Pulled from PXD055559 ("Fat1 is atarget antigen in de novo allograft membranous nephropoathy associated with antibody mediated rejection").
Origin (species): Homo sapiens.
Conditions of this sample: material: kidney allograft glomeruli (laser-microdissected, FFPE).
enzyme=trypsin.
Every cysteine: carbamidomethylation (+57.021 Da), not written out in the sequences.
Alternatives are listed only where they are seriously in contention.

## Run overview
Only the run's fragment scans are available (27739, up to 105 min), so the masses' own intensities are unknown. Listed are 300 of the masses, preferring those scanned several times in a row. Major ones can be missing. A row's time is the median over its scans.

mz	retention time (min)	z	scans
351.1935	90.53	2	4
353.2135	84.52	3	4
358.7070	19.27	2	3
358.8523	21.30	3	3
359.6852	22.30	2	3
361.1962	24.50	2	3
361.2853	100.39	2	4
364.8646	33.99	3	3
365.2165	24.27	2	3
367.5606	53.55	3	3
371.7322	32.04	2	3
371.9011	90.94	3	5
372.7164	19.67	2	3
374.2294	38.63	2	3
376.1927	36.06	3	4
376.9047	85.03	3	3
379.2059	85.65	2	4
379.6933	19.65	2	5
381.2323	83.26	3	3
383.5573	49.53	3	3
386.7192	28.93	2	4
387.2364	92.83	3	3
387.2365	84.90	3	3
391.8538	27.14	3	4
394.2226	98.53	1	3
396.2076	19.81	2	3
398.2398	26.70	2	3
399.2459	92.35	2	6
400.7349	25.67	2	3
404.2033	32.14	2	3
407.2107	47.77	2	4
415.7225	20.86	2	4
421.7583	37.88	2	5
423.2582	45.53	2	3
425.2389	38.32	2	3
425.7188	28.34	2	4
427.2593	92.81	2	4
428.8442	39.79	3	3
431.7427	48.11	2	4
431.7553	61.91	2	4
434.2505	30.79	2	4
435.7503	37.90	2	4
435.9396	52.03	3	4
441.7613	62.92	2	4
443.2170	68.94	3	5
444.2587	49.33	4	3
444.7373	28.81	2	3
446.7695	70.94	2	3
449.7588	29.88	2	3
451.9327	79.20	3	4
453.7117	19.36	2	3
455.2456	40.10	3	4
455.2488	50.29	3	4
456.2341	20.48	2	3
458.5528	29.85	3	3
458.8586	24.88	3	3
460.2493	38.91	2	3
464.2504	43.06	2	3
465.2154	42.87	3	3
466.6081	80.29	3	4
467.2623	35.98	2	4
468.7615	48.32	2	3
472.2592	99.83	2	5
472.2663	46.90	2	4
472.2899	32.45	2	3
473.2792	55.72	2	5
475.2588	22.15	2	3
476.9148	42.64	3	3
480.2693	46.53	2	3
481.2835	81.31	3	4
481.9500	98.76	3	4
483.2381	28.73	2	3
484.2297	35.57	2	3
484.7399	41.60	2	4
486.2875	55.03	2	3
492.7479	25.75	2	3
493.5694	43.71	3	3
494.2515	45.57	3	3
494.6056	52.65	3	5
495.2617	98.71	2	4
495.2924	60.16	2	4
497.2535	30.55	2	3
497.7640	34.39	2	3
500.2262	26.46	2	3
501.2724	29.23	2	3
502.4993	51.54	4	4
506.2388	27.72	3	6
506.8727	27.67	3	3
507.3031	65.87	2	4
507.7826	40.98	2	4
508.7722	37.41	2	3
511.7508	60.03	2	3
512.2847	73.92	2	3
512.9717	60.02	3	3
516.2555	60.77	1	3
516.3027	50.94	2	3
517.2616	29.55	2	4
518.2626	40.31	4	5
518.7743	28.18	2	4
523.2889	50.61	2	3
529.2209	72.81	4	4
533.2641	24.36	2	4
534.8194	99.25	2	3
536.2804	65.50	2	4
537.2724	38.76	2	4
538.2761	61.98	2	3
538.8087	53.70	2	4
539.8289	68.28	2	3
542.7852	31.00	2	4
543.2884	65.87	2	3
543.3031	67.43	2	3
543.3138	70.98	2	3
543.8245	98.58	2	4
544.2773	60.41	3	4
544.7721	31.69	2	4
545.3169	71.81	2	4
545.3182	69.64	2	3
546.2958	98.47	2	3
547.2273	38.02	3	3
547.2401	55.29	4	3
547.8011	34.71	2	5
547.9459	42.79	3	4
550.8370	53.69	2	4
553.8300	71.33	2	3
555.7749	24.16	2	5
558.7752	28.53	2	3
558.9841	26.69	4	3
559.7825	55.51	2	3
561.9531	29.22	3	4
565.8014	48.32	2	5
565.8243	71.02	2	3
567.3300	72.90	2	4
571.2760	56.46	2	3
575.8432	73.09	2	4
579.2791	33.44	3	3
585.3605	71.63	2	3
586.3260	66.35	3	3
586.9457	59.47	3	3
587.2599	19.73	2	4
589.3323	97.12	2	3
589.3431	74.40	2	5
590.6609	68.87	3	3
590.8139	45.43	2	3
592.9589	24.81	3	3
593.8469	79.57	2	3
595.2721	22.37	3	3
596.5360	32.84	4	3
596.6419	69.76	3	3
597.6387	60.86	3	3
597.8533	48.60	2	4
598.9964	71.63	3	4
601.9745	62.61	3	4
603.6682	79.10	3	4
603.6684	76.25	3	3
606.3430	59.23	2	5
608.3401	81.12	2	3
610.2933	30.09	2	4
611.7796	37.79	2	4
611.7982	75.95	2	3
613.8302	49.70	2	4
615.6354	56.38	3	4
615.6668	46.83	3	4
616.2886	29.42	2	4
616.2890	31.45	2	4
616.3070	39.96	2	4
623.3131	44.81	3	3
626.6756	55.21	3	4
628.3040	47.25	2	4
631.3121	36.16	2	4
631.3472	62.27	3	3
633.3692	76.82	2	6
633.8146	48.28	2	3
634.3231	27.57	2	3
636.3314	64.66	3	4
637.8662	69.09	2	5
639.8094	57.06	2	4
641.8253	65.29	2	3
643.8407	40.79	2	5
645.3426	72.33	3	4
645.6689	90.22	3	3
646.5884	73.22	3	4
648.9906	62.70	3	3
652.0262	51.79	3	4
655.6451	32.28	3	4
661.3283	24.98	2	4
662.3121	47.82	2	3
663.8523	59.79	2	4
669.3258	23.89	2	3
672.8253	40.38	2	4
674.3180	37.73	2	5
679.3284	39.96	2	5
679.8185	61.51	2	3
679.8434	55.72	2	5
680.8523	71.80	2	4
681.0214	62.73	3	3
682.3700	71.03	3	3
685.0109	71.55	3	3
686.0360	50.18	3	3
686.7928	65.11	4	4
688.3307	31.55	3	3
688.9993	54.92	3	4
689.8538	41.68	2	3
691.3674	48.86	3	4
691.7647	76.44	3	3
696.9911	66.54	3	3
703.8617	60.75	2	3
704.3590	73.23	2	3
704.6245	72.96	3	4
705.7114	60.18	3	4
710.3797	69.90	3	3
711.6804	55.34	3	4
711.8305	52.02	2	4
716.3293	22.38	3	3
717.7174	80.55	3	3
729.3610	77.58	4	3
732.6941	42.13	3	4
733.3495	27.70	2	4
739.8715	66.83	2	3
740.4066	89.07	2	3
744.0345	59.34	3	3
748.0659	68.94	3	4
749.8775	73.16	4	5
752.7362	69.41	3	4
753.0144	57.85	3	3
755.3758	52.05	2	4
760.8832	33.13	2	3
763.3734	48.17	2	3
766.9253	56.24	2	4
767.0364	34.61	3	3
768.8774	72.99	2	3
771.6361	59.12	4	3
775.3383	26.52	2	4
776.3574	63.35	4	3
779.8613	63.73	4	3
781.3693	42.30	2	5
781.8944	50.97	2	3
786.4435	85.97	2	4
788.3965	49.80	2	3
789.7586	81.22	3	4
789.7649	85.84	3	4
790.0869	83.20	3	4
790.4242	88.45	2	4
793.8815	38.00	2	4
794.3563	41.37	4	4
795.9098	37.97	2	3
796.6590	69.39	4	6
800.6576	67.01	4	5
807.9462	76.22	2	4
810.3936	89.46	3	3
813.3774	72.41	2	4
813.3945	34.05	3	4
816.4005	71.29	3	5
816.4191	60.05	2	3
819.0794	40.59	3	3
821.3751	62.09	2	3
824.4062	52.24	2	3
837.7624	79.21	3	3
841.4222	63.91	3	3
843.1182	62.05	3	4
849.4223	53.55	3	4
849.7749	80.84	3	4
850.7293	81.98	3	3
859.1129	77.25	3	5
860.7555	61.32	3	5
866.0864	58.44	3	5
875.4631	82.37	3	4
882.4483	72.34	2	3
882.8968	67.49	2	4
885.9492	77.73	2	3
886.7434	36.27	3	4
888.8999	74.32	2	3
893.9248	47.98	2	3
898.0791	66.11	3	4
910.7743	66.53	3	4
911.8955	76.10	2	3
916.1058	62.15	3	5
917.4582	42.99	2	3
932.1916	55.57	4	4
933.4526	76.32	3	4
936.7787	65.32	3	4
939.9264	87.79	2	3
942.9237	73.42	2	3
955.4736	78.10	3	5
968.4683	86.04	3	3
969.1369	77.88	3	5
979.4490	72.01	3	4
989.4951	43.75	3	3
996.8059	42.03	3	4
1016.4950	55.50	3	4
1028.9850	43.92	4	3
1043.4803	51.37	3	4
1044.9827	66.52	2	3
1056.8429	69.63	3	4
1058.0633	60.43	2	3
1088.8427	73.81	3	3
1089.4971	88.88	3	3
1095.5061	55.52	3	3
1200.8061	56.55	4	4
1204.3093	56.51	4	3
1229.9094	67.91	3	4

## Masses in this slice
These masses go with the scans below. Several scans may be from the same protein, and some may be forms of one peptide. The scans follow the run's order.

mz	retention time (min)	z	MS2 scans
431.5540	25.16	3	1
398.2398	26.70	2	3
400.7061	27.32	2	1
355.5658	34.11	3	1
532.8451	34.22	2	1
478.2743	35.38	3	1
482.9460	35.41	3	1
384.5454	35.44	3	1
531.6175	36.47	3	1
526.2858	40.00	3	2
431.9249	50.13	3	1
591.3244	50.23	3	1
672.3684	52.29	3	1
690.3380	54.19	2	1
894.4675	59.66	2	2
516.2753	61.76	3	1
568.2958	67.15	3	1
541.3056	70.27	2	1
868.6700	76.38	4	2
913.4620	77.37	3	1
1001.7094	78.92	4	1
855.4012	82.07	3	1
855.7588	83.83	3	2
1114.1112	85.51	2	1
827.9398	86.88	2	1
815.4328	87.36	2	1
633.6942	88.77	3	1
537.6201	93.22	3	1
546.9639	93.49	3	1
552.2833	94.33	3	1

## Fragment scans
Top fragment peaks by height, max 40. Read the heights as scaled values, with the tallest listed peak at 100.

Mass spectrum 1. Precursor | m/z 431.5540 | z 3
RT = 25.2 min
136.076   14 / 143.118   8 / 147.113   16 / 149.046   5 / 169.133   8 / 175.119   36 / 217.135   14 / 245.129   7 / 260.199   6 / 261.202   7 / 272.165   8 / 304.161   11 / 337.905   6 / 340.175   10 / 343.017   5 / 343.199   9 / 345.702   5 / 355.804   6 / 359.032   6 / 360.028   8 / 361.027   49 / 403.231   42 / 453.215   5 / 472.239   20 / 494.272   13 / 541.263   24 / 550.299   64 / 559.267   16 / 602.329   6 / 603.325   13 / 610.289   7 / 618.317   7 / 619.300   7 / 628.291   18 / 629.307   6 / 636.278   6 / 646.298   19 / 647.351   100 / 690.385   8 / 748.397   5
Proposed sequence: K[Methyl]EAESSPFVER [0.85]
Protein: Endoplasmin (HSP90B1, P14625)
Interpreted peaks: 175.119: y1 | 304.161: y2 | 403.231: y3 | 550.299: y4 | 647.351: y5 | 272.165: b2 | 343.199: b3 | 472.239: b4 | 559.267: b5 | 646.298: b6 | 541.263: b5-H2O | 628.291: b6-H2O | 217.135: int PF-CO | 245.129: int PF

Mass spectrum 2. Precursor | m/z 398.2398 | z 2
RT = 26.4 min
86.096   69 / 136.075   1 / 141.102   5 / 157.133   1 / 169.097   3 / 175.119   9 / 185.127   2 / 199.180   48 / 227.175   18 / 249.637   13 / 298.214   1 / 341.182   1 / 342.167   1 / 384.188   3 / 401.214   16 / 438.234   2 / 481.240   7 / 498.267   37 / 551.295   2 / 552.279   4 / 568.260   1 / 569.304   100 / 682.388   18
Proposed sequence: IIAPPER [0.99]
Protein: Actin, cytoplasmic 2 (ACTG1, P63261) (or a close relative)
Interpreted peaks: 175.119: y1 | 401.214: y3 | 498.267: y4 | 249.637: y4++ | 569.304: y5 | 682.388: y6 | 227.175: b2 | 298.214: b3 | 384.188: y3-NH3 | 481.240: y4-NH3 | 551.295: y5-H2O | 552.279: y5-NH3 | 199.180: a2 | 141.102: int AP-CO | 157.133: int IA-CO | 169.097: int AP | 185.127: int IA | 86.096: imm(L/I)

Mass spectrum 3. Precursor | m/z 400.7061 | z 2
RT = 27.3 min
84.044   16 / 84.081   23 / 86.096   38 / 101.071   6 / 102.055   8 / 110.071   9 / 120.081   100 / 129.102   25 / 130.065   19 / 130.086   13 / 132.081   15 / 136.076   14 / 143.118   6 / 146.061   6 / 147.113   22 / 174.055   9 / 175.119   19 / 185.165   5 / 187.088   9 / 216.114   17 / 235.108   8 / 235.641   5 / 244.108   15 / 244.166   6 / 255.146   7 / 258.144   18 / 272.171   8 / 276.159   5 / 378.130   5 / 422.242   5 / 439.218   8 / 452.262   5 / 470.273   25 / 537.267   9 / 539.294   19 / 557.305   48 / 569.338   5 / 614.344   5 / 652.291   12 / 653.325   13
Proposed sequence: GWSPTPR [0.90]
Protein: Complement factor H (CFH, P08603) (or a close relative)
Interpreted peaks: 175.119: y1 | 272.171: y2 | 470.273: y4 | 235.641: y4++ | 557.305: y5 | 244.108: b2 | 255.146: y2-NH3 | 452.262: y4-H2O | 539.294: y5-H2O | 216.114: a2

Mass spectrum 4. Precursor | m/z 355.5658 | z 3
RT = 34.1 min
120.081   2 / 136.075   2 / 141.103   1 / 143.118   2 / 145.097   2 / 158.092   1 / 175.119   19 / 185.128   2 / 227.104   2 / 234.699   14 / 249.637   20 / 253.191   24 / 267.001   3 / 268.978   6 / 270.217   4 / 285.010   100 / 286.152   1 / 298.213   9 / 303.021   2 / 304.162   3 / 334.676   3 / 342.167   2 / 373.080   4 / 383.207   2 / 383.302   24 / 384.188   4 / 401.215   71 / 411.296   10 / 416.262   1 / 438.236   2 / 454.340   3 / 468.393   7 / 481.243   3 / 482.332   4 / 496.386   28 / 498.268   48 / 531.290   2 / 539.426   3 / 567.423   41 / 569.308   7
Against scan 2, this peptide measures about 269.21 Da heavier. The peaks in common include that scan's y1, y3, y4, y4++ and y5. Shifted by that mass: that scan's b2 to 496.386 (b4 here), b3 to 567.423 (b5 here).
Proposed sequence: IK[Dimethyl]IIAPPER [0.90]
Protein: Actin, cytoplasmic 2 (ACTG1, P63261) (or a close relative)
Interpreted peaks: 175.119: y1 | 304.162: y2 | 401.215: y3 | 498.268: y4 | 249.637: y4++ | 569.308: y5 | 270.217: b2 | 383.302: b3 | 496.386: b4 | 567.423: b5 | 158.092: y1-NH3 | 286.152: y2-H2O | 383.207: y3-H2O | 384.188: y3-NH3 | 481.243: y4-NH3 | 253.191: b2-NH3 | 468.393: a4 | 539.426: a5 | 185.128: int IA | 227.104: int PE | 298.213: int IIA | 454.340: int K[Dimethyl]IIA

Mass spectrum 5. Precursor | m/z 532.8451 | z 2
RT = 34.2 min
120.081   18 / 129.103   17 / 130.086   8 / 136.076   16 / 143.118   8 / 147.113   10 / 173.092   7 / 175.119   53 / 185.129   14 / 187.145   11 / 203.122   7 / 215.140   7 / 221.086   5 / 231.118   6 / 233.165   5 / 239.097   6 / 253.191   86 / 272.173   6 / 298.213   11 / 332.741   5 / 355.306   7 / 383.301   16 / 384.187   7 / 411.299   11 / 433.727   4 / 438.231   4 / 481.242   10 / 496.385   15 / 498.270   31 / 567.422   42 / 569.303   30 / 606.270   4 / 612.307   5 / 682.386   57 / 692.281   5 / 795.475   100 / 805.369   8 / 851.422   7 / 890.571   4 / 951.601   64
The same neutral mass as scan 4, in a different charge state and at about the same time. Shared peaks include that scan's b3, b4, b5, y1, y4 and y5.
Proposed sequence: IK[Dimethyl]IIAPPER [0.90]
Protein: Actin, cytoplasmic 2 (ACTG1, P63261) (or a close relative)
Interpreted peaks: 175.119: y1 | 498.270: y4 | 569.303: y5 | 682.386: y6 | 795.475: y7 | 951.601: y8 | 383.301: b3 | 496.385: b4 | 567.422: b5 | 332.741: b6++ | 890.571: b8 | 384.187: y3-NH3 | 481.242: y4-NH3 | 253.191: b2-NH3 | 355.306: a3 | 185.129: int IA | 298.213: int IIA

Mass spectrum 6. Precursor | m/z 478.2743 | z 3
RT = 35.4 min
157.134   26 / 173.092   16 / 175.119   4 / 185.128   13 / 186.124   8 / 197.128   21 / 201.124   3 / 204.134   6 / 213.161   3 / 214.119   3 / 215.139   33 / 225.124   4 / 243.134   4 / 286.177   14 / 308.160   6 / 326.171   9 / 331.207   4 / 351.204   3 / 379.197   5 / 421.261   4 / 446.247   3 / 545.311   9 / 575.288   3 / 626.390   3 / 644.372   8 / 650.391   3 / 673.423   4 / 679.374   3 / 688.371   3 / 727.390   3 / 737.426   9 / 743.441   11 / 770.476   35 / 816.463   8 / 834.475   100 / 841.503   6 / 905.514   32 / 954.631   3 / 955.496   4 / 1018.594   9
Proposed sequence: EITALAPSTM[Oxidation]K[Methyl]IK [0.80] or EITALAPSTM[Oxidation]KIK[Methyl] [0.05]
Protein: Actin, cytoplasmic 2 (ACTG1, P63261) (or a close relative)
Interpreted peaks, taking the likeliest candidate: 650.391: y5 | 737.426: y6 | 834.475: y7 | 905.514: y8 | 1018.594: y9 | 243.134: b2 | 673.423: y6-CH4SO | 770.476: y7-CH4SO | 816.463: y7-H2O | 225.124: b2-H2O | 326.171: b3-H2O | 215.139: a2 | 157.134: int AL-CO | 173.092: int TA | 185.128: int AL | 286.177: int ITA | 575.288: int PSTM[Oxidation]K[Methyl] | 688.371: int PSTM[Oxidation]K[Methyl]I

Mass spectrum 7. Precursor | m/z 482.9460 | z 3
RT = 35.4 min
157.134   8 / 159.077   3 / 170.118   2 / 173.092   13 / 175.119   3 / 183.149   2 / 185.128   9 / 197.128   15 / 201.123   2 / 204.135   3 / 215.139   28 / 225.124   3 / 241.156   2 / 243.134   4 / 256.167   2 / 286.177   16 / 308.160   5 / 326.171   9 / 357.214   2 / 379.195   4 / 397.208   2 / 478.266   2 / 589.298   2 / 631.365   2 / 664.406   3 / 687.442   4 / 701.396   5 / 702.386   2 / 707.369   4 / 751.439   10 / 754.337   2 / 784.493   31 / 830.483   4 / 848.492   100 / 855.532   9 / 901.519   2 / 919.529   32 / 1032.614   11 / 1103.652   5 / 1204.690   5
Proposed sequence: EITALAPSTM[Oxidation]K[Dimethyl]IK [0.75] or EITALAPSTM[Oxidation]KIK[Dimethyl] [0.15]
Protein: Actin, cytoplasmic 2 (ACTG1, P63261) (or a close relative)
Interpreted peaks, taking the likeliest candidate: 664.406: y5 | 751.439: y6 | 848.492: y7 | 919.529: y8 | 1032.614: y9 | 1103.652: y10 | 1204.690: y11 | 243.134: b2 | 687.442: y6-CH4SO | 784.493: y7-CH4SO | 830.483: y7-H2O | 855.532: y8-CH4SO | 901.519: y8-H2O | 225.124: b2-H2O | 326.171: b3-H2O | 397.208: b4-H2O | 215.139: a2 | 157.134: int AL-CO | 173.092: int TA | 185.128: int AL | 256.167: int ALA | 286.177: int ITA | 357.214: int TALA | 589.298: int PSTM[Oxidation]K[Dimethyl] | 702.386: int PSTM[Oxidation]K[Dimethyl]I

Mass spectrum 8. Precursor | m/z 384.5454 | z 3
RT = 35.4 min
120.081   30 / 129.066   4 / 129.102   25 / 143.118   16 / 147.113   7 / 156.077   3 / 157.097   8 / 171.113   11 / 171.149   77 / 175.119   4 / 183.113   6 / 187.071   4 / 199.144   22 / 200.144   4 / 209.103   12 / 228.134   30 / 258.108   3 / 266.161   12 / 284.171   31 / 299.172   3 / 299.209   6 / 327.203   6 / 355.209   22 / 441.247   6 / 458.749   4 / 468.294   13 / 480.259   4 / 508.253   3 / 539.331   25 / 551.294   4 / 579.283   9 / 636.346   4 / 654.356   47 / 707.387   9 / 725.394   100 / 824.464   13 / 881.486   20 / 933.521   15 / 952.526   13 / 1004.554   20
Proposed sequence: QAARVQPEPR [0.75]
Protein: Myosin light chain kinase, smooth muscle (MYLK, Q15746), if the peptide is right
Interpreted peaks: 175.119: y1 | 725.394: y6 | 881.486: y7 | 441.247: y7++ | 952.526: y8 | 654.356: b6 | 480.259: y4-H2O | 707.387: y6-H2O | 636.346: b6-H2O

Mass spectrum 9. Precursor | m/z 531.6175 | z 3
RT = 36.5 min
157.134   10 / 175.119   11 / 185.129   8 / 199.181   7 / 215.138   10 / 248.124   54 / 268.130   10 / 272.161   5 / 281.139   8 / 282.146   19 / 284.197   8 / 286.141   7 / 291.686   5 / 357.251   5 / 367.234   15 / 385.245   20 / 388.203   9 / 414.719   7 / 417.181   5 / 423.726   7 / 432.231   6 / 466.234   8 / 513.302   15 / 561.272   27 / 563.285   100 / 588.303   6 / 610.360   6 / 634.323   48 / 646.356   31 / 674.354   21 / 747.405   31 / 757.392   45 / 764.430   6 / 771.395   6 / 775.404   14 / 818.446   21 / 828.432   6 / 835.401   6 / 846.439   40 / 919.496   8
Proposed sequence: M[Oxidation]QK[Dimethyl]EITALAPSTMK [0.85]
Protein: Actin, cytoplasmic 2 (ACTG1, P63261) (or a close relative)
Interpreted peaks: 466.234: y4 | 563.285: y5 | 282.146: y5++ | 634.323: y6 | 747.405: y7 | 818.446: y8 | 919.496: y9 | 432.231: b3 | 561.272: b4 | 281.139: b4++ | 674.354: b5 | 775.404: b6 | 388.203: b6++ | 846.439: b7 | 423.726: b7++ | 610.360: b5-CH4SO | 757.392: b6-H2O | 828.432: b7-H2O | 414.719: b7-H2O++ | 646.356: a5 | 157.134: int AL-CO | 185.129: int AL | 215.138: int IT | 268.130: int PST-H2O | 286.141: int PST | 417.181: int PSTM

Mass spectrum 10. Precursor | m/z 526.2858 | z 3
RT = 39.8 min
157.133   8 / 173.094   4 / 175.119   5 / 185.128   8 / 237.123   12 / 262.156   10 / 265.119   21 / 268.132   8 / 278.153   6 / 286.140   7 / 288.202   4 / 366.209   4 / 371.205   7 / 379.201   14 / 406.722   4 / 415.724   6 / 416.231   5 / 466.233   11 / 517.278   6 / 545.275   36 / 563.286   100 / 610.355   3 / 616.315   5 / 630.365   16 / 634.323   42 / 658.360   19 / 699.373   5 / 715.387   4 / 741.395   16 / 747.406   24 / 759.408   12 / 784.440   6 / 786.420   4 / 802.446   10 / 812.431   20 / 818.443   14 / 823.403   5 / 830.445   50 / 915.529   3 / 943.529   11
Compared with scan 9, this peptide measures about 16.00 Da lighter. Recurring here: that scan's y4, y5, y6, y7 and y8. Shifted by that mass: that scan's b3 to 416.231, b4 to 545.275, b5 to 658.360, b6 to 759.408, b7 to 830.445.
Proposed sequence: MQK[Dimethyl]EITALAPSTMK [0.85]
Protein: Actin, cytoplasmic 2 (ACTG1, P63261) (or a close relative)
Interpreted peaks: 278.153: y2 | 379.201: y3 | 466.233: y4 | 563.286: y5 | 634.323: y6 | 747.406: y7 | 818.443: y8 | 416.231: b3 | 545.275: b4 | 658.360: b5 | 759.408: b6 | 830.445: b7 | 415.724: b7++ | 943.529: b8 | 616.315: y6-H2O | 741.395: b6-H2O | 371.205: b6-H2O++ | 812.431: b7-H2O | 406.722: b7-H2O++ | 517.278: a4 | 630.365: a5 | 802.446: a7 | 915.529: a8 | 157.133: int AL-CO | 173.094: int TA | 185.128: int AL | 268.132: int PST-H2O | 286.140: int PST

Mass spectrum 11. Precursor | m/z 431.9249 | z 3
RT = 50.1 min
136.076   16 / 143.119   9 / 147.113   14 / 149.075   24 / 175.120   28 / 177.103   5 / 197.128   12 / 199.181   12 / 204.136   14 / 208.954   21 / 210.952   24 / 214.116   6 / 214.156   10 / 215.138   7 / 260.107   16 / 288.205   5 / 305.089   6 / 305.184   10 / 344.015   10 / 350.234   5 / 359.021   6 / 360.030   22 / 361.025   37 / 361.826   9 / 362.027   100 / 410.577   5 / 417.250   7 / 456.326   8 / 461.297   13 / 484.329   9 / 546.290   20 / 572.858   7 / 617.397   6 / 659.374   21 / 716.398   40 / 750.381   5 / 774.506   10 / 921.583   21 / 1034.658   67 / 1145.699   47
Proposed sequence: MQIFVK[Dimethyl]TLTGK [0.85]
Protein: Ubiquitin-ribosomal protein eL40 fusion protein (UBA52, P62987) (or a close relative)
Interpreted peaks: 147.113: y1 | 204.136: y2 | 305.184: y3 | 774.506: y7 | 921.583: y8 | 461.297: y8++ | 1034.658: y9 | 260.107: b2 | 1145.699: y10-NH3 | 572.858: y10-H2O++

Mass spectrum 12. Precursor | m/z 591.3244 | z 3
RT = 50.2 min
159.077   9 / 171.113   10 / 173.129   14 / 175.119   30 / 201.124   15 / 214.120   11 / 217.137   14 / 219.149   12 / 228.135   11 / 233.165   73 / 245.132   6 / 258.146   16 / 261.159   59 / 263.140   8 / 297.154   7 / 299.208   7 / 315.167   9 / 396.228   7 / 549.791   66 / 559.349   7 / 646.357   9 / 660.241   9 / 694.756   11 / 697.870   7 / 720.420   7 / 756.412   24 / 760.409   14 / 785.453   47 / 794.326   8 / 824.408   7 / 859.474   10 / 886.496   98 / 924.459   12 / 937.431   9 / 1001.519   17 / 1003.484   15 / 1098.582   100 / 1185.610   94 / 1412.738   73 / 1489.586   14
Proposed sequence: IFVGGLSPDTPEEK[Methyl]IR [0.70] or IFVGGLSPDTPEE[Methyl]KIR [0.15]
Protein: Heterogeneous nuclear ribonucleoprotein D0 (HNRNPD, Q14103)
Interpreted peaks, taking the likeliest candidate: 175.119: y1 | 559.349: y4 | 785.453: y6 | 886.496: y7 | 1001.519: y8 | 1098.582: y9 | 549.791: y9++ | 1185.610: y10 | 1412.738: y13 | 756.412: y14++ | 261.159: b2 | 697.870: y13-H2O++ | 233.165: a2 | 171.113: int GL | 173.129: int LS-CO | 201.124: int LS | 214.120: int VGG | 228.135: int GGL | 258.146: int GLS | 315.167: int GGLS

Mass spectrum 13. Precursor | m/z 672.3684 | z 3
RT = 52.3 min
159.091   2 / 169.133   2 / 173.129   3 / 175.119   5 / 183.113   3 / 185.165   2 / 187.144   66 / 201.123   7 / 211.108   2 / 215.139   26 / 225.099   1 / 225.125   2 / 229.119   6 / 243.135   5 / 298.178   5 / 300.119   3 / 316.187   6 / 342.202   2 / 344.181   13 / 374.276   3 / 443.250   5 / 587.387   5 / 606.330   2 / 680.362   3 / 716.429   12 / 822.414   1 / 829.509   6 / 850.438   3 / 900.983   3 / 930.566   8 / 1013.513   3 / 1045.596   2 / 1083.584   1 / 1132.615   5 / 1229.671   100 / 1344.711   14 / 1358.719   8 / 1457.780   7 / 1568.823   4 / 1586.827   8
Proposed sequence: TITLEVEPSDTIENVK[Dimethyl]AK [0.85]
Protein: Ubiquitin-ribosomal protein eL40 fusion protein (UBA52, P62987) (or a close relative)
Interpreted peaks: 374.276: y3 | 587.387: y5 | 716.429: y6 | 829.509: y7 | 930.566: y8 | 1045.596: y9 | 1132.615: y10 | 1229.671: y11 | 1358.719: y12 | 1457.780: y13 | 1586.827: y14 | 900.983: y16++ | 215.139: b2 | 316.187: b3 | 201.123: y2-NH3 | 606.330: y11-H2O++ | 1568.823: y14-H2O | 298.178: b3-H2O | 187.144: a2 | 211.108: int EV-H2O | 225.125: int LE-H2O | 229.119: int EV | 243.135: int LE | 300.119: int PSD | 342.202: int LEV | 344.181: int TLE | 443.250: int TLEV

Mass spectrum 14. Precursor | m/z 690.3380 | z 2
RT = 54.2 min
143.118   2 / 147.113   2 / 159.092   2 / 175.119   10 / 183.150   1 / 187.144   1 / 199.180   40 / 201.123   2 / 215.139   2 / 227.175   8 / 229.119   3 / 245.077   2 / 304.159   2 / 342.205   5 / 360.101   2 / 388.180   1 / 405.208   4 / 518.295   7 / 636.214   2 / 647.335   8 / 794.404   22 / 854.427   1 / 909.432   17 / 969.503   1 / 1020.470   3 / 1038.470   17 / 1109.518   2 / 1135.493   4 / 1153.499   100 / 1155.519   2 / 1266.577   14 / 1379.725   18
Proposed sequence: IIDEDFELTER [0.99]
Protein: Myosin light chain kinase, smooth muscle (MYLK, Q15746)
Interpreted peaks: 175.119: y1 | 304.159: y2 | 405.208: y3 | 518.295: y4 | 647.335: y5 | 794.404: y6 | 909.432: y7 | 1038.470: y8 | 1153.499: y9 | 1266.577: y10 | 227.175: b2 | 342.205: b3 | 388.180: y3-NH3 | 1020.470: y8-H2O | 1135.493: y9-H2O | 199.180: a2 | 187.144: int LT-CO | 201.123: int ID-CO | 215.139: int LT | 229.119: int ID | 245.077: int DE | 360.101: int DED

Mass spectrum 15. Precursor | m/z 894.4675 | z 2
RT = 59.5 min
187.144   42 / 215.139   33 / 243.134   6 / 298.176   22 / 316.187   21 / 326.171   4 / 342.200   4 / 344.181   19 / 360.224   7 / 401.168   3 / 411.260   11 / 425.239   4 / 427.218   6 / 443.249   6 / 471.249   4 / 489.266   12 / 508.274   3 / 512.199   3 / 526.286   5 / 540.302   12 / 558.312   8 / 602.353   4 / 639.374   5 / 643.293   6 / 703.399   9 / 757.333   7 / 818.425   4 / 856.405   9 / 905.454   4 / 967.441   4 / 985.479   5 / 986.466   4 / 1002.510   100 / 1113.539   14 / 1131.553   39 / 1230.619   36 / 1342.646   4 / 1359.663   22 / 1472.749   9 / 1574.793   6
Relative to scan 13, the neutral mass is about 227.16 Da lighter. The peaks in common include scan 13's b2 and b3. Moved by the same mass: scan 13's y5 to 360.224 (y3 here), y6 to 489.266 (y4 here), y7 to 602.353 (y5 here), y8 to 703.399 (y6 here), y9 to 818.425 (y7 here).
Proposed sequence: TITLEVEPSDTIENVK [0.99]
Protein: Ubiquitin-ribosomal protein eL40 fusion protein (UBA52, P62987) (or a close relative)
Interpreted peaks: 360.224: y3 | 489.266: y4 | 602.353: y5 | 703.399: y6 | 818.425: y7 | 905.454: y8 | 1002.510: y9 | 1131.553: y10 | 1230.619: y11 | 1359.663: y12 | 1472.749: y13 | 215.139: b2 | 316.187: b3 | 558.312: b5 | 985.479: y9-NH3 | 1113.539: y10-H2O | 1342.646: y12-NH3 | 298.176: b3-H2O | 411.260: b4-H2O | 540.302: b5-H2O | 639.374: b6-H2O | 187.144: a2 | 243.134: int LE | 326.171: int VEP | 342.200: int LEV | 344.181: int TLE | 401.168: int PSDT | 443.249: int TLEV | 643.293: int PSDTIE

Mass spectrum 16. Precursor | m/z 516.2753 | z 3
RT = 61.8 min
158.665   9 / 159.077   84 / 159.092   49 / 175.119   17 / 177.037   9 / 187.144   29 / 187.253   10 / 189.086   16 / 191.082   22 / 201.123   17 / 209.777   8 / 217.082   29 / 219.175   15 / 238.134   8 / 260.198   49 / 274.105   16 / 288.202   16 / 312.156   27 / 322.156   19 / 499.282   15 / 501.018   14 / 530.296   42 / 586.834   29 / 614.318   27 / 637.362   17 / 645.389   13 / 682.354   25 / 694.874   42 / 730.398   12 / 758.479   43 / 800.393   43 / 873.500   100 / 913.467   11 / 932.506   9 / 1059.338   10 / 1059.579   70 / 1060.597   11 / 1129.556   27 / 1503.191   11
Proposed sequence: SADTLWDIQK[Methyl]DLK [0.75] or SADTLWDIQKD[Methyl]LK [0.10]
Protein: L-lactate dehydrogenase B chain (LDHB, P07195)
Interpreted peaks, taking the likeliest candidate: 260.198: y2 | 645.389: y5 | 758.479: y6 | 873.500: y7 | 1059.579: y8 | 530.296: y8++ | 586.834: y9++ | 637.362: y10++ | 694.874: y11++ | 730.398: y12++ | 159.077: b2 | 274.105: b3 | 189.086: int DT-CO | 217.082: int DT | 159.092: imm(W)

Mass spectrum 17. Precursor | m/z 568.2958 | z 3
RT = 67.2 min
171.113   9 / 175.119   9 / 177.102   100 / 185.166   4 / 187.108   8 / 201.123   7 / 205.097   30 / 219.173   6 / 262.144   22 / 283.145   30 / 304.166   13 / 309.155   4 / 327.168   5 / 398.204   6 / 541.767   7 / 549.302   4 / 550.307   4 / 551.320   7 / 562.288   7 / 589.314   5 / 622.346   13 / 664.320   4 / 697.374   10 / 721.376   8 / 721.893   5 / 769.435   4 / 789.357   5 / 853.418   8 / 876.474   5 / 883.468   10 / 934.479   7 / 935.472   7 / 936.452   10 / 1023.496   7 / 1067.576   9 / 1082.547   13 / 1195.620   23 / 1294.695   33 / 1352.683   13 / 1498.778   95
Proposed sequence: GFGFVLFKE[Methyl]SESVDK [0.45] or GFGFVLFK[Methyl]ESESVDK [0.25] or GFGFVLFKESE[Methyl]SVDK [0.15]
Protein: Heterogeneous nuclear ribonucleoprotein D0 (HNRNPD, Q14103)
Interpreted peaks, taking the likeliest candidate: 262.144: y2 | 664.320: y6 | 935.472: y8 | 1082.547: y9 | 541.767: y9++ | 1195.620: y10 | 1294.695: y11 | 1498.778: y13 | 205.097: b2 | 721.376: b13++ | 789.357: y7-H2O | 589.314: y10-H2O++ | 177.102: a2 | 562.288: precursor-H2O+++ | 187.108: int SV | 304.166: int GFV

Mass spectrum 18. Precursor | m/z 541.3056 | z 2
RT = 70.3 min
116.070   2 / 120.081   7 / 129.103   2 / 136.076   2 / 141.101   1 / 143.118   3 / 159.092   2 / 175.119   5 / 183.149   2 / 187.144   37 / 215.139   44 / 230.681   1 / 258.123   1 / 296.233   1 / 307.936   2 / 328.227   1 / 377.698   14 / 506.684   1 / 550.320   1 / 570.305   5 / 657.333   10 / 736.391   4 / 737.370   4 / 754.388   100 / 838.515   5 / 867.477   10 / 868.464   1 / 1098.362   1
Proposed sequence: TLIPSTFFR [0.99]
Protein: Collagen alpha-1(XV) chain (COL15A1, P39059)
Interpreted peaks: 175.119: y1 | 570.305: y4 | 657.333: y5 | 754.388: y6 | 377.698: y6++ | 867.477: y7 | 215.139: b2 | 328.227: b3 | 737.370: y6-NH3 | 187.144: a2 | 120.081: imm(F)

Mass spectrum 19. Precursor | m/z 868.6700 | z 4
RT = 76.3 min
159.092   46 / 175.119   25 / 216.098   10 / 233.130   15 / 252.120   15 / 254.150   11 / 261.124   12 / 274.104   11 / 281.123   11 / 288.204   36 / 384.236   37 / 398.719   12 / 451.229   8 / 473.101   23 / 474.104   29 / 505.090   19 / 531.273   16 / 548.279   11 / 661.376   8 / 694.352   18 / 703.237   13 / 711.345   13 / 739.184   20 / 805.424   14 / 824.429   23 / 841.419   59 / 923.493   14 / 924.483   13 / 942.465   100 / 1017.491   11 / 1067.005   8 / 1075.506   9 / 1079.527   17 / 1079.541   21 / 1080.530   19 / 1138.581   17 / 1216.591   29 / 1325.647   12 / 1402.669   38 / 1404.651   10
Proposed sequence: no reliable match

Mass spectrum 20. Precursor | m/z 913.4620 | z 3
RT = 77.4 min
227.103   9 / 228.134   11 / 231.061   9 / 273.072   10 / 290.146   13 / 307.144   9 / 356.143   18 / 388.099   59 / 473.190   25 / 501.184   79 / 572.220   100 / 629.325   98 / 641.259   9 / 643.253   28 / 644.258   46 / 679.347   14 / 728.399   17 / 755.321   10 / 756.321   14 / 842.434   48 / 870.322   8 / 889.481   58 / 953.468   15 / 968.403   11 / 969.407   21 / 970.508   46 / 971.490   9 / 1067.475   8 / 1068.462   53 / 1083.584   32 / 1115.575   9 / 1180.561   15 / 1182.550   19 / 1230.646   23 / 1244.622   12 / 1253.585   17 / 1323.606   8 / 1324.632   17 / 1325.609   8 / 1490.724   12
Proposed sequence: EK[Methyl]PYFPIPEEYTFIQNVPLEDR [0.70] or E[Methyl]KPYFPIPEEYTFIQNVPLEDR [0.15]
Protein: Heterogeneous nuclear ribonucleoprotein U (HNRNPU, Q00839)
Interpreted peaks, taking the likeliest candidate: 290.146: y2 | 629.325: y5 | 728.399: y6 | 842.434: y7 | 970.508: y8 | 1083.584: y9 | 1230.646: y10 | 679.347: b5 | 889.481: b7 | 1115.575: b9 | 1244.622: b10 | 953.468: y8-NH3 | 1490.724: b12-H2O | 356.143: int PEE

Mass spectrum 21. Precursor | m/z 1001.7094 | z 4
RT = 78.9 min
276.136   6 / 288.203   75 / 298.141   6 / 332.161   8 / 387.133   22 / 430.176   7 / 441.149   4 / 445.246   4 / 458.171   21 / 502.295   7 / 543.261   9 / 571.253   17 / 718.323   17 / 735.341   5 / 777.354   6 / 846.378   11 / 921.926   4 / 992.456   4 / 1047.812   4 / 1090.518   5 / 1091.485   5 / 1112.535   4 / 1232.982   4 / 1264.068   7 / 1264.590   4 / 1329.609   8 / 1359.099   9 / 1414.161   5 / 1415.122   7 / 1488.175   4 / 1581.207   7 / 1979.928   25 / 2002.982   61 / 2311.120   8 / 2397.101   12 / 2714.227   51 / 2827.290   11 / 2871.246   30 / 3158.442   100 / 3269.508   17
Proposed sequence: CPEALFQPSFLGMESCGIHETTFNSIMK[Methyl]CDVDIR [0.30] or CPEALFQPSFLGMESCGIHE[Methyl]TTFNSIMKCDVDIR [0.05]
Protein: Actin, cytoplasmic 2 (ACTG1, P63261) (or a close relative), if the peptide is right
Interpreted peaks, taking the likeliest candidate: 288.203: y2 | 502.295: y4 | 777.354: y6 | 1979.928: y16 | 2397.101: y20 | 2827.290: y24 | 3158.442: y27 | 387.133: b3 | 458.171: b4 | 571.253: b5 | 718.323: b6 | 846.378: b7 | 430.176: a4 | 543.261: a5 | 276.136: int FQ | 298.141: int PEA | 332.161: int PSF | 445.246: int PSFL

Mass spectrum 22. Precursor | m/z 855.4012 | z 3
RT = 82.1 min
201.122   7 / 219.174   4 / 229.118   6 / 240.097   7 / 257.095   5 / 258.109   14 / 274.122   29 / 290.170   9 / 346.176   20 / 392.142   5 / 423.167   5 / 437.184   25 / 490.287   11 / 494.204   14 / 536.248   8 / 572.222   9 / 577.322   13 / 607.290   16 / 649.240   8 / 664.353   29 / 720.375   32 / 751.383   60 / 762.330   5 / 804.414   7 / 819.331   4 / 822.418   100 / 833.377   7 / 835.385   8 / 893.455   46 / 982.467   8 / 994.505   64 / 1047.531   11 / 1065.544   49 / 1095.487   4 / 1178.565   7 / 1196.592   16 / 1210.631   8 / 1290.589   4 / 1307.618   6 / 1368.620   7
Proposed sequence: LCYVALDFEQEMATAASSSSLE[Methyl]K [0.60] or LCYVALDFEQEMATAASSSSLEK[Methyl] [0.25]
Protein: Actin, cytoplasmic 2 (ACTG1, P63261) (or a close relative)
Interpreted peaks, taking the likeliest candidate: 290.170: y2 | 490.287: y4 | 577.322: y5 | 664.353: y6 | 751.383: y7 | 822.418: y8 | 893.455: y9 | 994.505: y10 | 1065.544: y11 | 1196.592: y12 | 274.122: b2 | 437.184: b3 | 536.248: b4 | 607.290: b5 | 720.375: b6 | 982.467: b8 | 1368.620: b11 | 804.414: y8-H2O | 1047.531: y11-H2O | 1178.565: y12-H2O | 1307.618: y13-H2O | 201.122: int SL | 229.118: int LD | 240.097: int EQ-H2O | 258.109: int EQ | 392.142: int DFE | 423.167: int CYV | 494.204: int CYVA

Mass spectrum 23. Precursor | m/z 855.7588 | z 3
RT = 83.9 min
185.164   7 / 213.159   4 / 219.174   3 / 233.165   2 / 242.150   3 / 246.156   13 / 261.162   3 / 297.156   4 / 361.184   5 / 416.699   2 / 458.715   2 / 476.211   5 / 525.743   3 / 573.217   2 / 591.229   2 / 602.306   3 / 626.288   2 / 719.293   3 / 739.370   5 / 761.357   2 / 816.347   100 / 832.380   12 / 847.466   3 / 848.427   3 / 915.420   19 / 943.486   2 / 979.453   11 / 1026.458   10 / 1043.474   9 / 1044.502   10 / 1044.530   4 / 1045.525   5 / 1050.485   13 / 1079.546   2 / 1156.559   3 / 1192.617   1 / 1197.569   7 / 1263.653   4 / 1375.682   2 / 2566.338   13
Proposed sequence: VLPAQATEYAFAFIQVPQDDDAR [0.99]
Protein: Staphylococcal nuclease domain-containing protein 1 (SND1, Q7KZF4)
Interpreted peaks: 246.156: y2 | 361.184: y3 | 476.211: y4 | 591.229: y5 | 719.293: y6 | 816.347: y7 | 915.420: y8 | 1043.474: y9 | 1156.559: y10 | 761.357: y13++ | 213.159: b2 | 1044.530: b10 | 573.217: y5-H2O | 1026.458: y9-NH3 | 185.164: a2 | 233.165: int FI-CO | 242.150: int IQ | 261.162: int FI | 297.156: int PAQ | 1045.525: b10 M+1

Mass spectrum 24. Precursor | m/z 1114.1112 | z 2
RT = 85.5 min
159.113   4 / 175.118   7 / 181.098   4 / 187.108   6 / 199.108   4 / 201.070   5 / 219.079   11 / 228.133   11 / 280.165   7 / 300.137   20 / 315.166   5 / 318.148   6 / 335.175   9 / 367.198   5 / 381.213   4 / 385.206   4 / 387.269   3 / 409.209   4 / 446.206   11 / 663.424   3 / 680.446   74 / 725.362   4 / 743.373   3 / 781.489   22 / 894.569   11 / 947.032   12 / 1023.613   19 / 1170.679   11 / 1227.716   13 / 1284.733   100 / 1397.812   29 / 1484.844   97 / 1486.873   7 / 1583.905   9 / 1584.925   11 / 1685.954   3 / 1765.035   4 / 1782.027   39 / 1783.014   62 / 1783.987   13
Proposed sequence: MSVQPTVSLGGFEITPPVVLR [0.99]
Protein: Nucleophosmin (NPM1, P06748)
Interpreted peaks: 175.118: y1 | 387.269: y3 | 680.446: y6 | 781.489: y7 | 894.569: y8 | 1023.613: y9 | 1170.679: y10 | 1227.716: y11 | 1284.733: y12 | 1397.812: y13 | 1484.844: y14 | 1583.905: y15 | 1782.027: y17 | 219.079: b2 | 318.148: b3 | 446.206: b4 | 743.373: b7 | 663.424: y6-NH3 | 947.032: y18-NH3++ | 201.070: b2-H2O | 300.137: b3-H2O | 725.362: b7-H2O | 159.113: int SV-CO | 181.098: int PT-H2O | 187.108: int SV | 199.108: int PT | 228.133: int VQ | 315.166: int SVQ | 385.206: int PTVS

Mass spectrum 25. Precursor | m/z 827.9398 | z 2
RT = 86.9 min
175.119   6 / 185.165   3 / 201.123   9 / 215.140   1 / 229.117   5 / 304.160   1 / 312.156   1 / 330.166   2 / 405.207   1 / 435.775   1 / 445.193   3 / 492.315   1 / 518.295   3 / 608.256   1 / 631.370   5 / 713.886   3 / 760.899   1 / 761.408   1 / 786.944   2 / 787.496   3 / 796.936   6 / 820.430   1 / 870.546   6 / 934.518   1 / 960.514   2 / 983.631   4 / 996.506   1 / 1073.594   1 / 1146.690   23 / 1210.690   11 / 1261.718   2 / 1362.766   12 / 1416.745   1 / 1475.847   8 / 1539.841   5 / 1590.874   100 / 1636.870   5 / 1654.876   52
Proposed sequence: DLTDYLM[Oxidation]K[Dimethyl]ILTER [0.90]
Protein: Actin, cytoplasmic 2 (ACTG1, P63261) (or a close relative)
Interpreted peaks: 175.119: y1 | 304.160: y2 | 405.207: y3 | 518.295: y4 | 631.370: y5 | 787.496: y6 | 1210.690: y9 | 713.886: y11++ | 1539.841: y12 | 229.117: b2 | 330.166: b3 | 445.193: b4 | 608.256: b5 | 870.546: y7-CH4SO | 1146.690: y9-CH4SO | 1261.718: y10-CH4SO | 1362.766: y11-CH4SO | 1475.847: y12-CH4SO | 761.408: y12-H2O++ | 312.156: b3-H2O | 1073.594: b9-CH4SO | 201.123: a2 | 1654.876: precursor

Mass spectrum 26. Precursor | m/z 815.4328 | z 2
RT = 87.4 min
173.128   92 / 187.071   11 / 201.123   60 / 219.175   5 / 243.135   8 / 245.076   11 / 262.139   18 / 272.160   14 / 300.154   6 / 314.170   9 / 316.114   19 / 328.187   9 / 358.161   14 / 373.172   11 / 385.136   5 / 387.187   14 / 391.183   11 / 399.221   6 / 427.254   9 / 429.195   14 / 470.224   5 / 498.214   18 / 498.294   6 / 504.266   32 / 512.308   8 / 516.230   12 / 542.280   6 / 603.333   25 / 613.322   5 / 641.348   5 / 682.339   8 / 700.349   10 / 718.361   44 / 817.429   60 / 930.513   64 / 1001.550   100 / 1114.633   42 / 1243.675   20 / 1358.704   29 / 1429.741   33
Proposed sequence: SLADELALVDVLEDK [0.99]
Protein: L-lactate dehydrogenase B chain (LDHB, P07195)
Interpreted peaks: 262.139: y2 | 391.183: y3 | 504.266: y4 | 603.333: y5 | 718.361: y6 | 817.429: y7 | 930.513: y8 | 1001.550: y9 | 1114.633: y10 | 1243.675: y11 | 1358.704: y12 | 1429.741: y13 | 201.123: b2 | 272.160: b3 | 387.187: b4 | 516.230: b5 | 700.349: b7 | 373.172: y3-H2O | 498.214: b5-H2O | 682.339: b7-H2O | 173.128: a2 | 187.071: int AD | 243.135: int EL | 245.076: int DE | 300.154: int LAD | 314.170: int ELA | 316.114: int ADE | 328.187: int LVD | 358.161: int DEL | 399.221: int ALVD | 427.254: int ELAL | 429.195: int LADE

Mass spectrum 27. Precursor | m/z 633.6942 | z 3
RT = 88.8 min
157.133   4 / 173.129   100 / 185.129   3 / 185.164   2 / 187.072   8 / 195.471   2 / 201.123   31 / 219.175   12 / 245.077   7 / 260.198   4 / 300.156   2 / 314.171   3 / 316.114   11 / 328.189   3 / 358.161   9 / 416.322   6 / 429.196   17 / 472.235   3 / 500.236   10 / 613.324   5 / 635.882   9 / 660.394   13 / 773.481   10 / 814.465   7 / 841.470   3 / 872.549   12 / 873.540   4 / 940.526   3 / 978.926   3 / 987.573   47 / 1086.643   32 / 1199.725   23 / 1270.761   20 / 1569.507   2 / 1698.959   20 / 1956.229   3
Against scan 26, this peptide measures about 269.21 Da heavier. The peaks in common include that scan's b2. Moved by the same mass: scan 26's y3 to 660.394 (y5 here), y4 to 773.481 (y6 here), y5 to 872.549 (y7 here), y6 to 987.573 (y8 here), y7 to 1086.643 (y9 here).
Proposed sequence: SLADELALVDVLEDK[Dimethyl]LK [0.85]
Protein: L-lactate dehydrogenase B chain (LDHB, P07195)
Interpreted peaks: 260.198: y2 | 416.322: y3 | 660.394: y5 | 773.481: y6 | 872.549: y7 | 987.573: y8 | 1086.643: y9 | 1199.725: y10 | 1270.761: y11 | 635.882: y11++ | 814.465: y14++ | 1698.959: y15 | 201.123: b2 | 841.470: y15-NH3++ | 173.129: a2 | 157.133: int LA-CO | 185.129: int LA | 187.072: int AD | 245.077: int DE | 300.156: int LAD | 314.171: int ELA | 316.114: int ADE | 328.189: int LVD | 358.161: int DEL | 429.196: int LADE

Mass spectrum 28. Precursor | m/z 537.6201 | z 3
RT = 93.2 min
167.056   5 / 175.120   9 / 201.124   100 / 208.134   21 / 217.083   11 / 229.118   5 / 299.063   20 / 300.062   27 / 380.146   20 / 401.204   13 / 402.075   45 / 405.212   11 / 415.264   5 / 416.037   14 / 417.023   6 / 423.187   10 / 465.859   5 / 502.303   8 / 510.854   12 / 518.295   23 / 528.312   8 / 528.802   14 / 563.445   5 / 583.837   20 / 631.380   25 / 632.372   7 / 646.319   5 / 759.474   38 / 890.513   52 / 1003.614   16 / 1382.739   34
Against scan 25, this peptide measures about 44.03 Da lighter. The peaks in common include that scan's b2, y1, y3, y4 and y5.
Proposed sequence: DLTDYLMKILTER [0.99]
Protein: Actin, cytoplasmic 2 (ACTG1, P63261) (or a close relative)
Interpreted peaks: 175.120: y1 | 405.212: y3 | 518.295: y4 | 631.380: y5 | 759.474: y6 | 890.513: y7 | 1003.614: y8 | 502.303: y8++ | 583.837: y9++ | 1382.739: y11 | 229.118: b2 | 201.124: a2 | 217.083: int TD | 380.146: int TDY

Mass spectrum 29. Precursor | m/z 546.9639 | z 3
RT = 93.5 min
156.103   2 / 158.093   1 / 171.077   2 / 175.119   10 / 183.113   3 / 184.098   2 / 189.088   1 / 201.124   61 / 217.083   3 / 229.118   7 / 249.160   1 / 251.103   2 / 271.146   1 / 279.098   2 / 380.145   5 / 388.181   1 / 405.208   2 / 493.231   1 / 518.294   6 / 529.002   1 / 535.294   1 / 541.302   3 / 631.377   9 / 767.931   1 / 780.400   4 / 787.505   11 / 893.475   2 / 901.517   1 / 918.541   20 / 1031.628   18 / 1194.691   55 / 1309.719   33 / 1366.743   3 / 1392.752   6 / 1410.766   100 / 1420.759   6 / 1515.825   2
Against scan 25, this peptide measures about 16.00 Da lighter. Shared peaks include that scan's b2, y1, y3, y4, y5 and y6. Moved by the same mass: that scan's y9 to 1194.691.
Proposed sequence: DLTDYLMK[Dimethyl]ILTER [0.90]
Protein: Actin, cytoplasmic 2 (ACTG1, P63261) (or a close relative)
Interpreted peaks: 175.119: y1 | 405.208: y3 | 518.294: y4 | 631.377: y5 | 787.505: y6 | 918.541: y7 | 1031.628: y8 | 1194.691: y9 | 1309.719: y10 | 1410.766: y11 | 229.118: b2 | 158.093: y1-NH3 | 388.181: y3-NH3 | 901.517: y7-NH3 | 1392.752: y11-H2O | 201.124: a2 | 189.088: int TD-CO | 217.083: int TD | 251.103: int DY-CO | 279.098: int DY | 380.145: int TDY | 493.231: int LTDY

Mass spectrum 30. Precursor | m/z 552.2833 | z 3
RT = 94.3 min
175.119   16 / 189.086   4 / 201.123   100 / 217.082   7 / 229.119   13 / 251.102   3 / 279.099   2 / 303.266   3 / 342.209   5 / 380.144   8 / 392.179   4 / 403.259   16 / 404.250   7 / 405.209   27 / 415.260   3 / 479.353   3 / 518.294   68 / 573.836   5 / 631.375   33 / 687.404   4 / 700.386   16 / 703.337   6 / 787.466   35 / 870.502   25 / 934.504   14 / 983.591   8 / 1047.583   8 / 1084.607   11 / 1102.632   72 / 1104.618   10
Same neutral mass as scan 25, at another charge, but 7 min later. A modification may sit on another residue here, which would move the fragments between the two sites. Shared peaks include that scan's b2, y1, y3, y4 and y5.
Proposed sequence: DLTDYLM[Oxidation]K[Formyl]ILTER [0.90]
Protein: Actin, cytoplasmic 2 (ACTG1, P63261) (or a close relative)
Interpreted peaks: 175.119: y1 | 405.209: y3 | 518.294: y4 | 631.375: y5 | 787.466: y6 | 934.504: y7 | 1047.583: y8 | 229.119: b2 | 870.502: y7-CH4SO | 983.591: y8-CH4SO | 703.337: b6-H2O | 201.123: a2 | 189.086: int TD-CO | 217.082: int TD | 251.102: int DY-CO | 279.099: int DY | 380.144: int TDY | 392.179: int DYL

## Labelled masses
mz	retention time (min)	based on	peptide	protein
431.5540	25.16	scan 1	K[Methyl]EAESSPFVER	HSP90B1
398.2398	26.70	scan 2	IIAPPER	ACTG1 (or a close relative)
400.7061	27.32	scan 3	GWSPTPR	CFH (or a close relative)
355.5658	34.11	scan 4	IK[Dimethyl]IIAPPER	ACTG1 (or a close relative)
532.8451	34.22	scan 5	IK[Dimethyl]IIAPPER	ACTG1 (or a close relative)
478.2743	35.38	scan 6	EITALAPSTM[Oxidation]K[Methyl]IK (site uncertain)	ACTG1 (or a close relative)
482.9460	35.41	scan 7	EITALAPSTM[Oxidation]K[Dimethyl]IK (site uncertain)	ACTG1 (or a close relative)
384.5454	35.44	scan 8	QAARVQPEPR (uncertain)	MYLK, if the peptide is right
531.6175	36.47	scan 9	M[Oxidation]QK[Dimethyl]EITALAPSTMK	ACTG1 (or a close relative)
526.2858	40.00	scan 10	MQK[Dimethyl]EITALAPSTMK	ACTG1 (or a close relative)
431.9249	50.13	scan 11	MQIFVK[Dimethyl]TLTGK	UBA52 (or a close relative)
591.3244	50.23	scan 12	IFVGGLSPDTPEEK[Methyl]IR (site uncertain)	HNRNPD
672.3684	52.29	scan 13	TITLEVEPSDTIENVK[Dimethyl]AK	UBA52 (or a close relative)
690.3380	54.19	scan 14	IIDEDFELTER	MYLK
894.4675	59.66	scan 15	TITLEVEPSDTIENVK	UBA52 (or a close relative)
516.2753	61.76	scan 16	SADTLWDIQK[Methyl]DLK (site uncertain)	LDHB
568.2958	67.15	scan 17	GFGFVLFKE[Methyl]SESVDK (site uncertain)	HNRNPD
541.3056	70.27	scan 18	TLIPSTFFR	COL15A1
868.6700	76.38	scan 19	unassigned	-
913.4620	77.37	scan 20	EK[Methyl]PYFPIPEEYTFIQNVPLEDR (site uncertain)	HNRNPU
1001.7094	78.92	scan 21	CPEALFQPSFLGMESCGIHETTFNSIMK[Methyl]CDVDIR (only a guess)	ACTG1 (or a close relative), if the peptide is right
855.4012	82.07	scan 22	LCYVALDFEQEMATAASSSSLE[Methyl]K (site uncertain)	ACTG1 (or a close relative)
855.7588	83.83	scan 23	VLPAQATEYAFAFIQVPQDDDAR	SND1
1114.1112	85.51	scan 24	MSVQPTVSLGGFEITPPVVLR	NPM1
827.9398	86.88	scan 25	DLTDYLM[Oxidation]K[Dimethyl]ILTER	ACTG1 (or a close relative)
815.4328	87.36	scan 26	SLADELALVDVLEDK	LDHB
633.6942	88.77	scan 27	SLADELALVDVLEDK[Dimethyl]LK	LDHB
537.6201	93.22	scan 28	DLTDYLMKILTER	ACTG1 (or a close relative)
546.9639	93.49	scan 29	DLTDYLMK[Dimethyl]ILTER	ACTG1 (or a close relative)
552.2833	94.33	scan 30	DLTDYLM[Oxidation]K[Formyl]ILTER	ACTG1 (or a close relative)

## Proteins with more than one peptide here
- Scans 2, 4, 5, 6, 7, 9, 10, 22, 25, 28, 29 and 30: 6 peptides of Actin, cytoplasmic 2 (ACTG1, P63261). These scans cover residues 184-196, 216-238 and 313-335 of its 375 residues. Each could also come from a close relative. Scan 21 may belong here too.
- Scans 11, 13 and 15: 3 peptides of Ubiquitin-ribosomal protein eL40 fusion protein (UBA52, P62987). These scans cover residues 1-29 of its 128 residues. Each could also come from a close relative.
- Scans 12 and 17: 2 peptides of Heterogeneous nuclear ribonucleoprotein D0 (HNRNPD, Q14103). These scans cover residues 139-153 and 184-199 of its 355 residues.
- Scans 16, 26 and 27: 3 peptides of L-lactate dehydrogenase B chain (LDHB, P07195). These scans cover residues 44-60 and 320-332 of its 334 residues.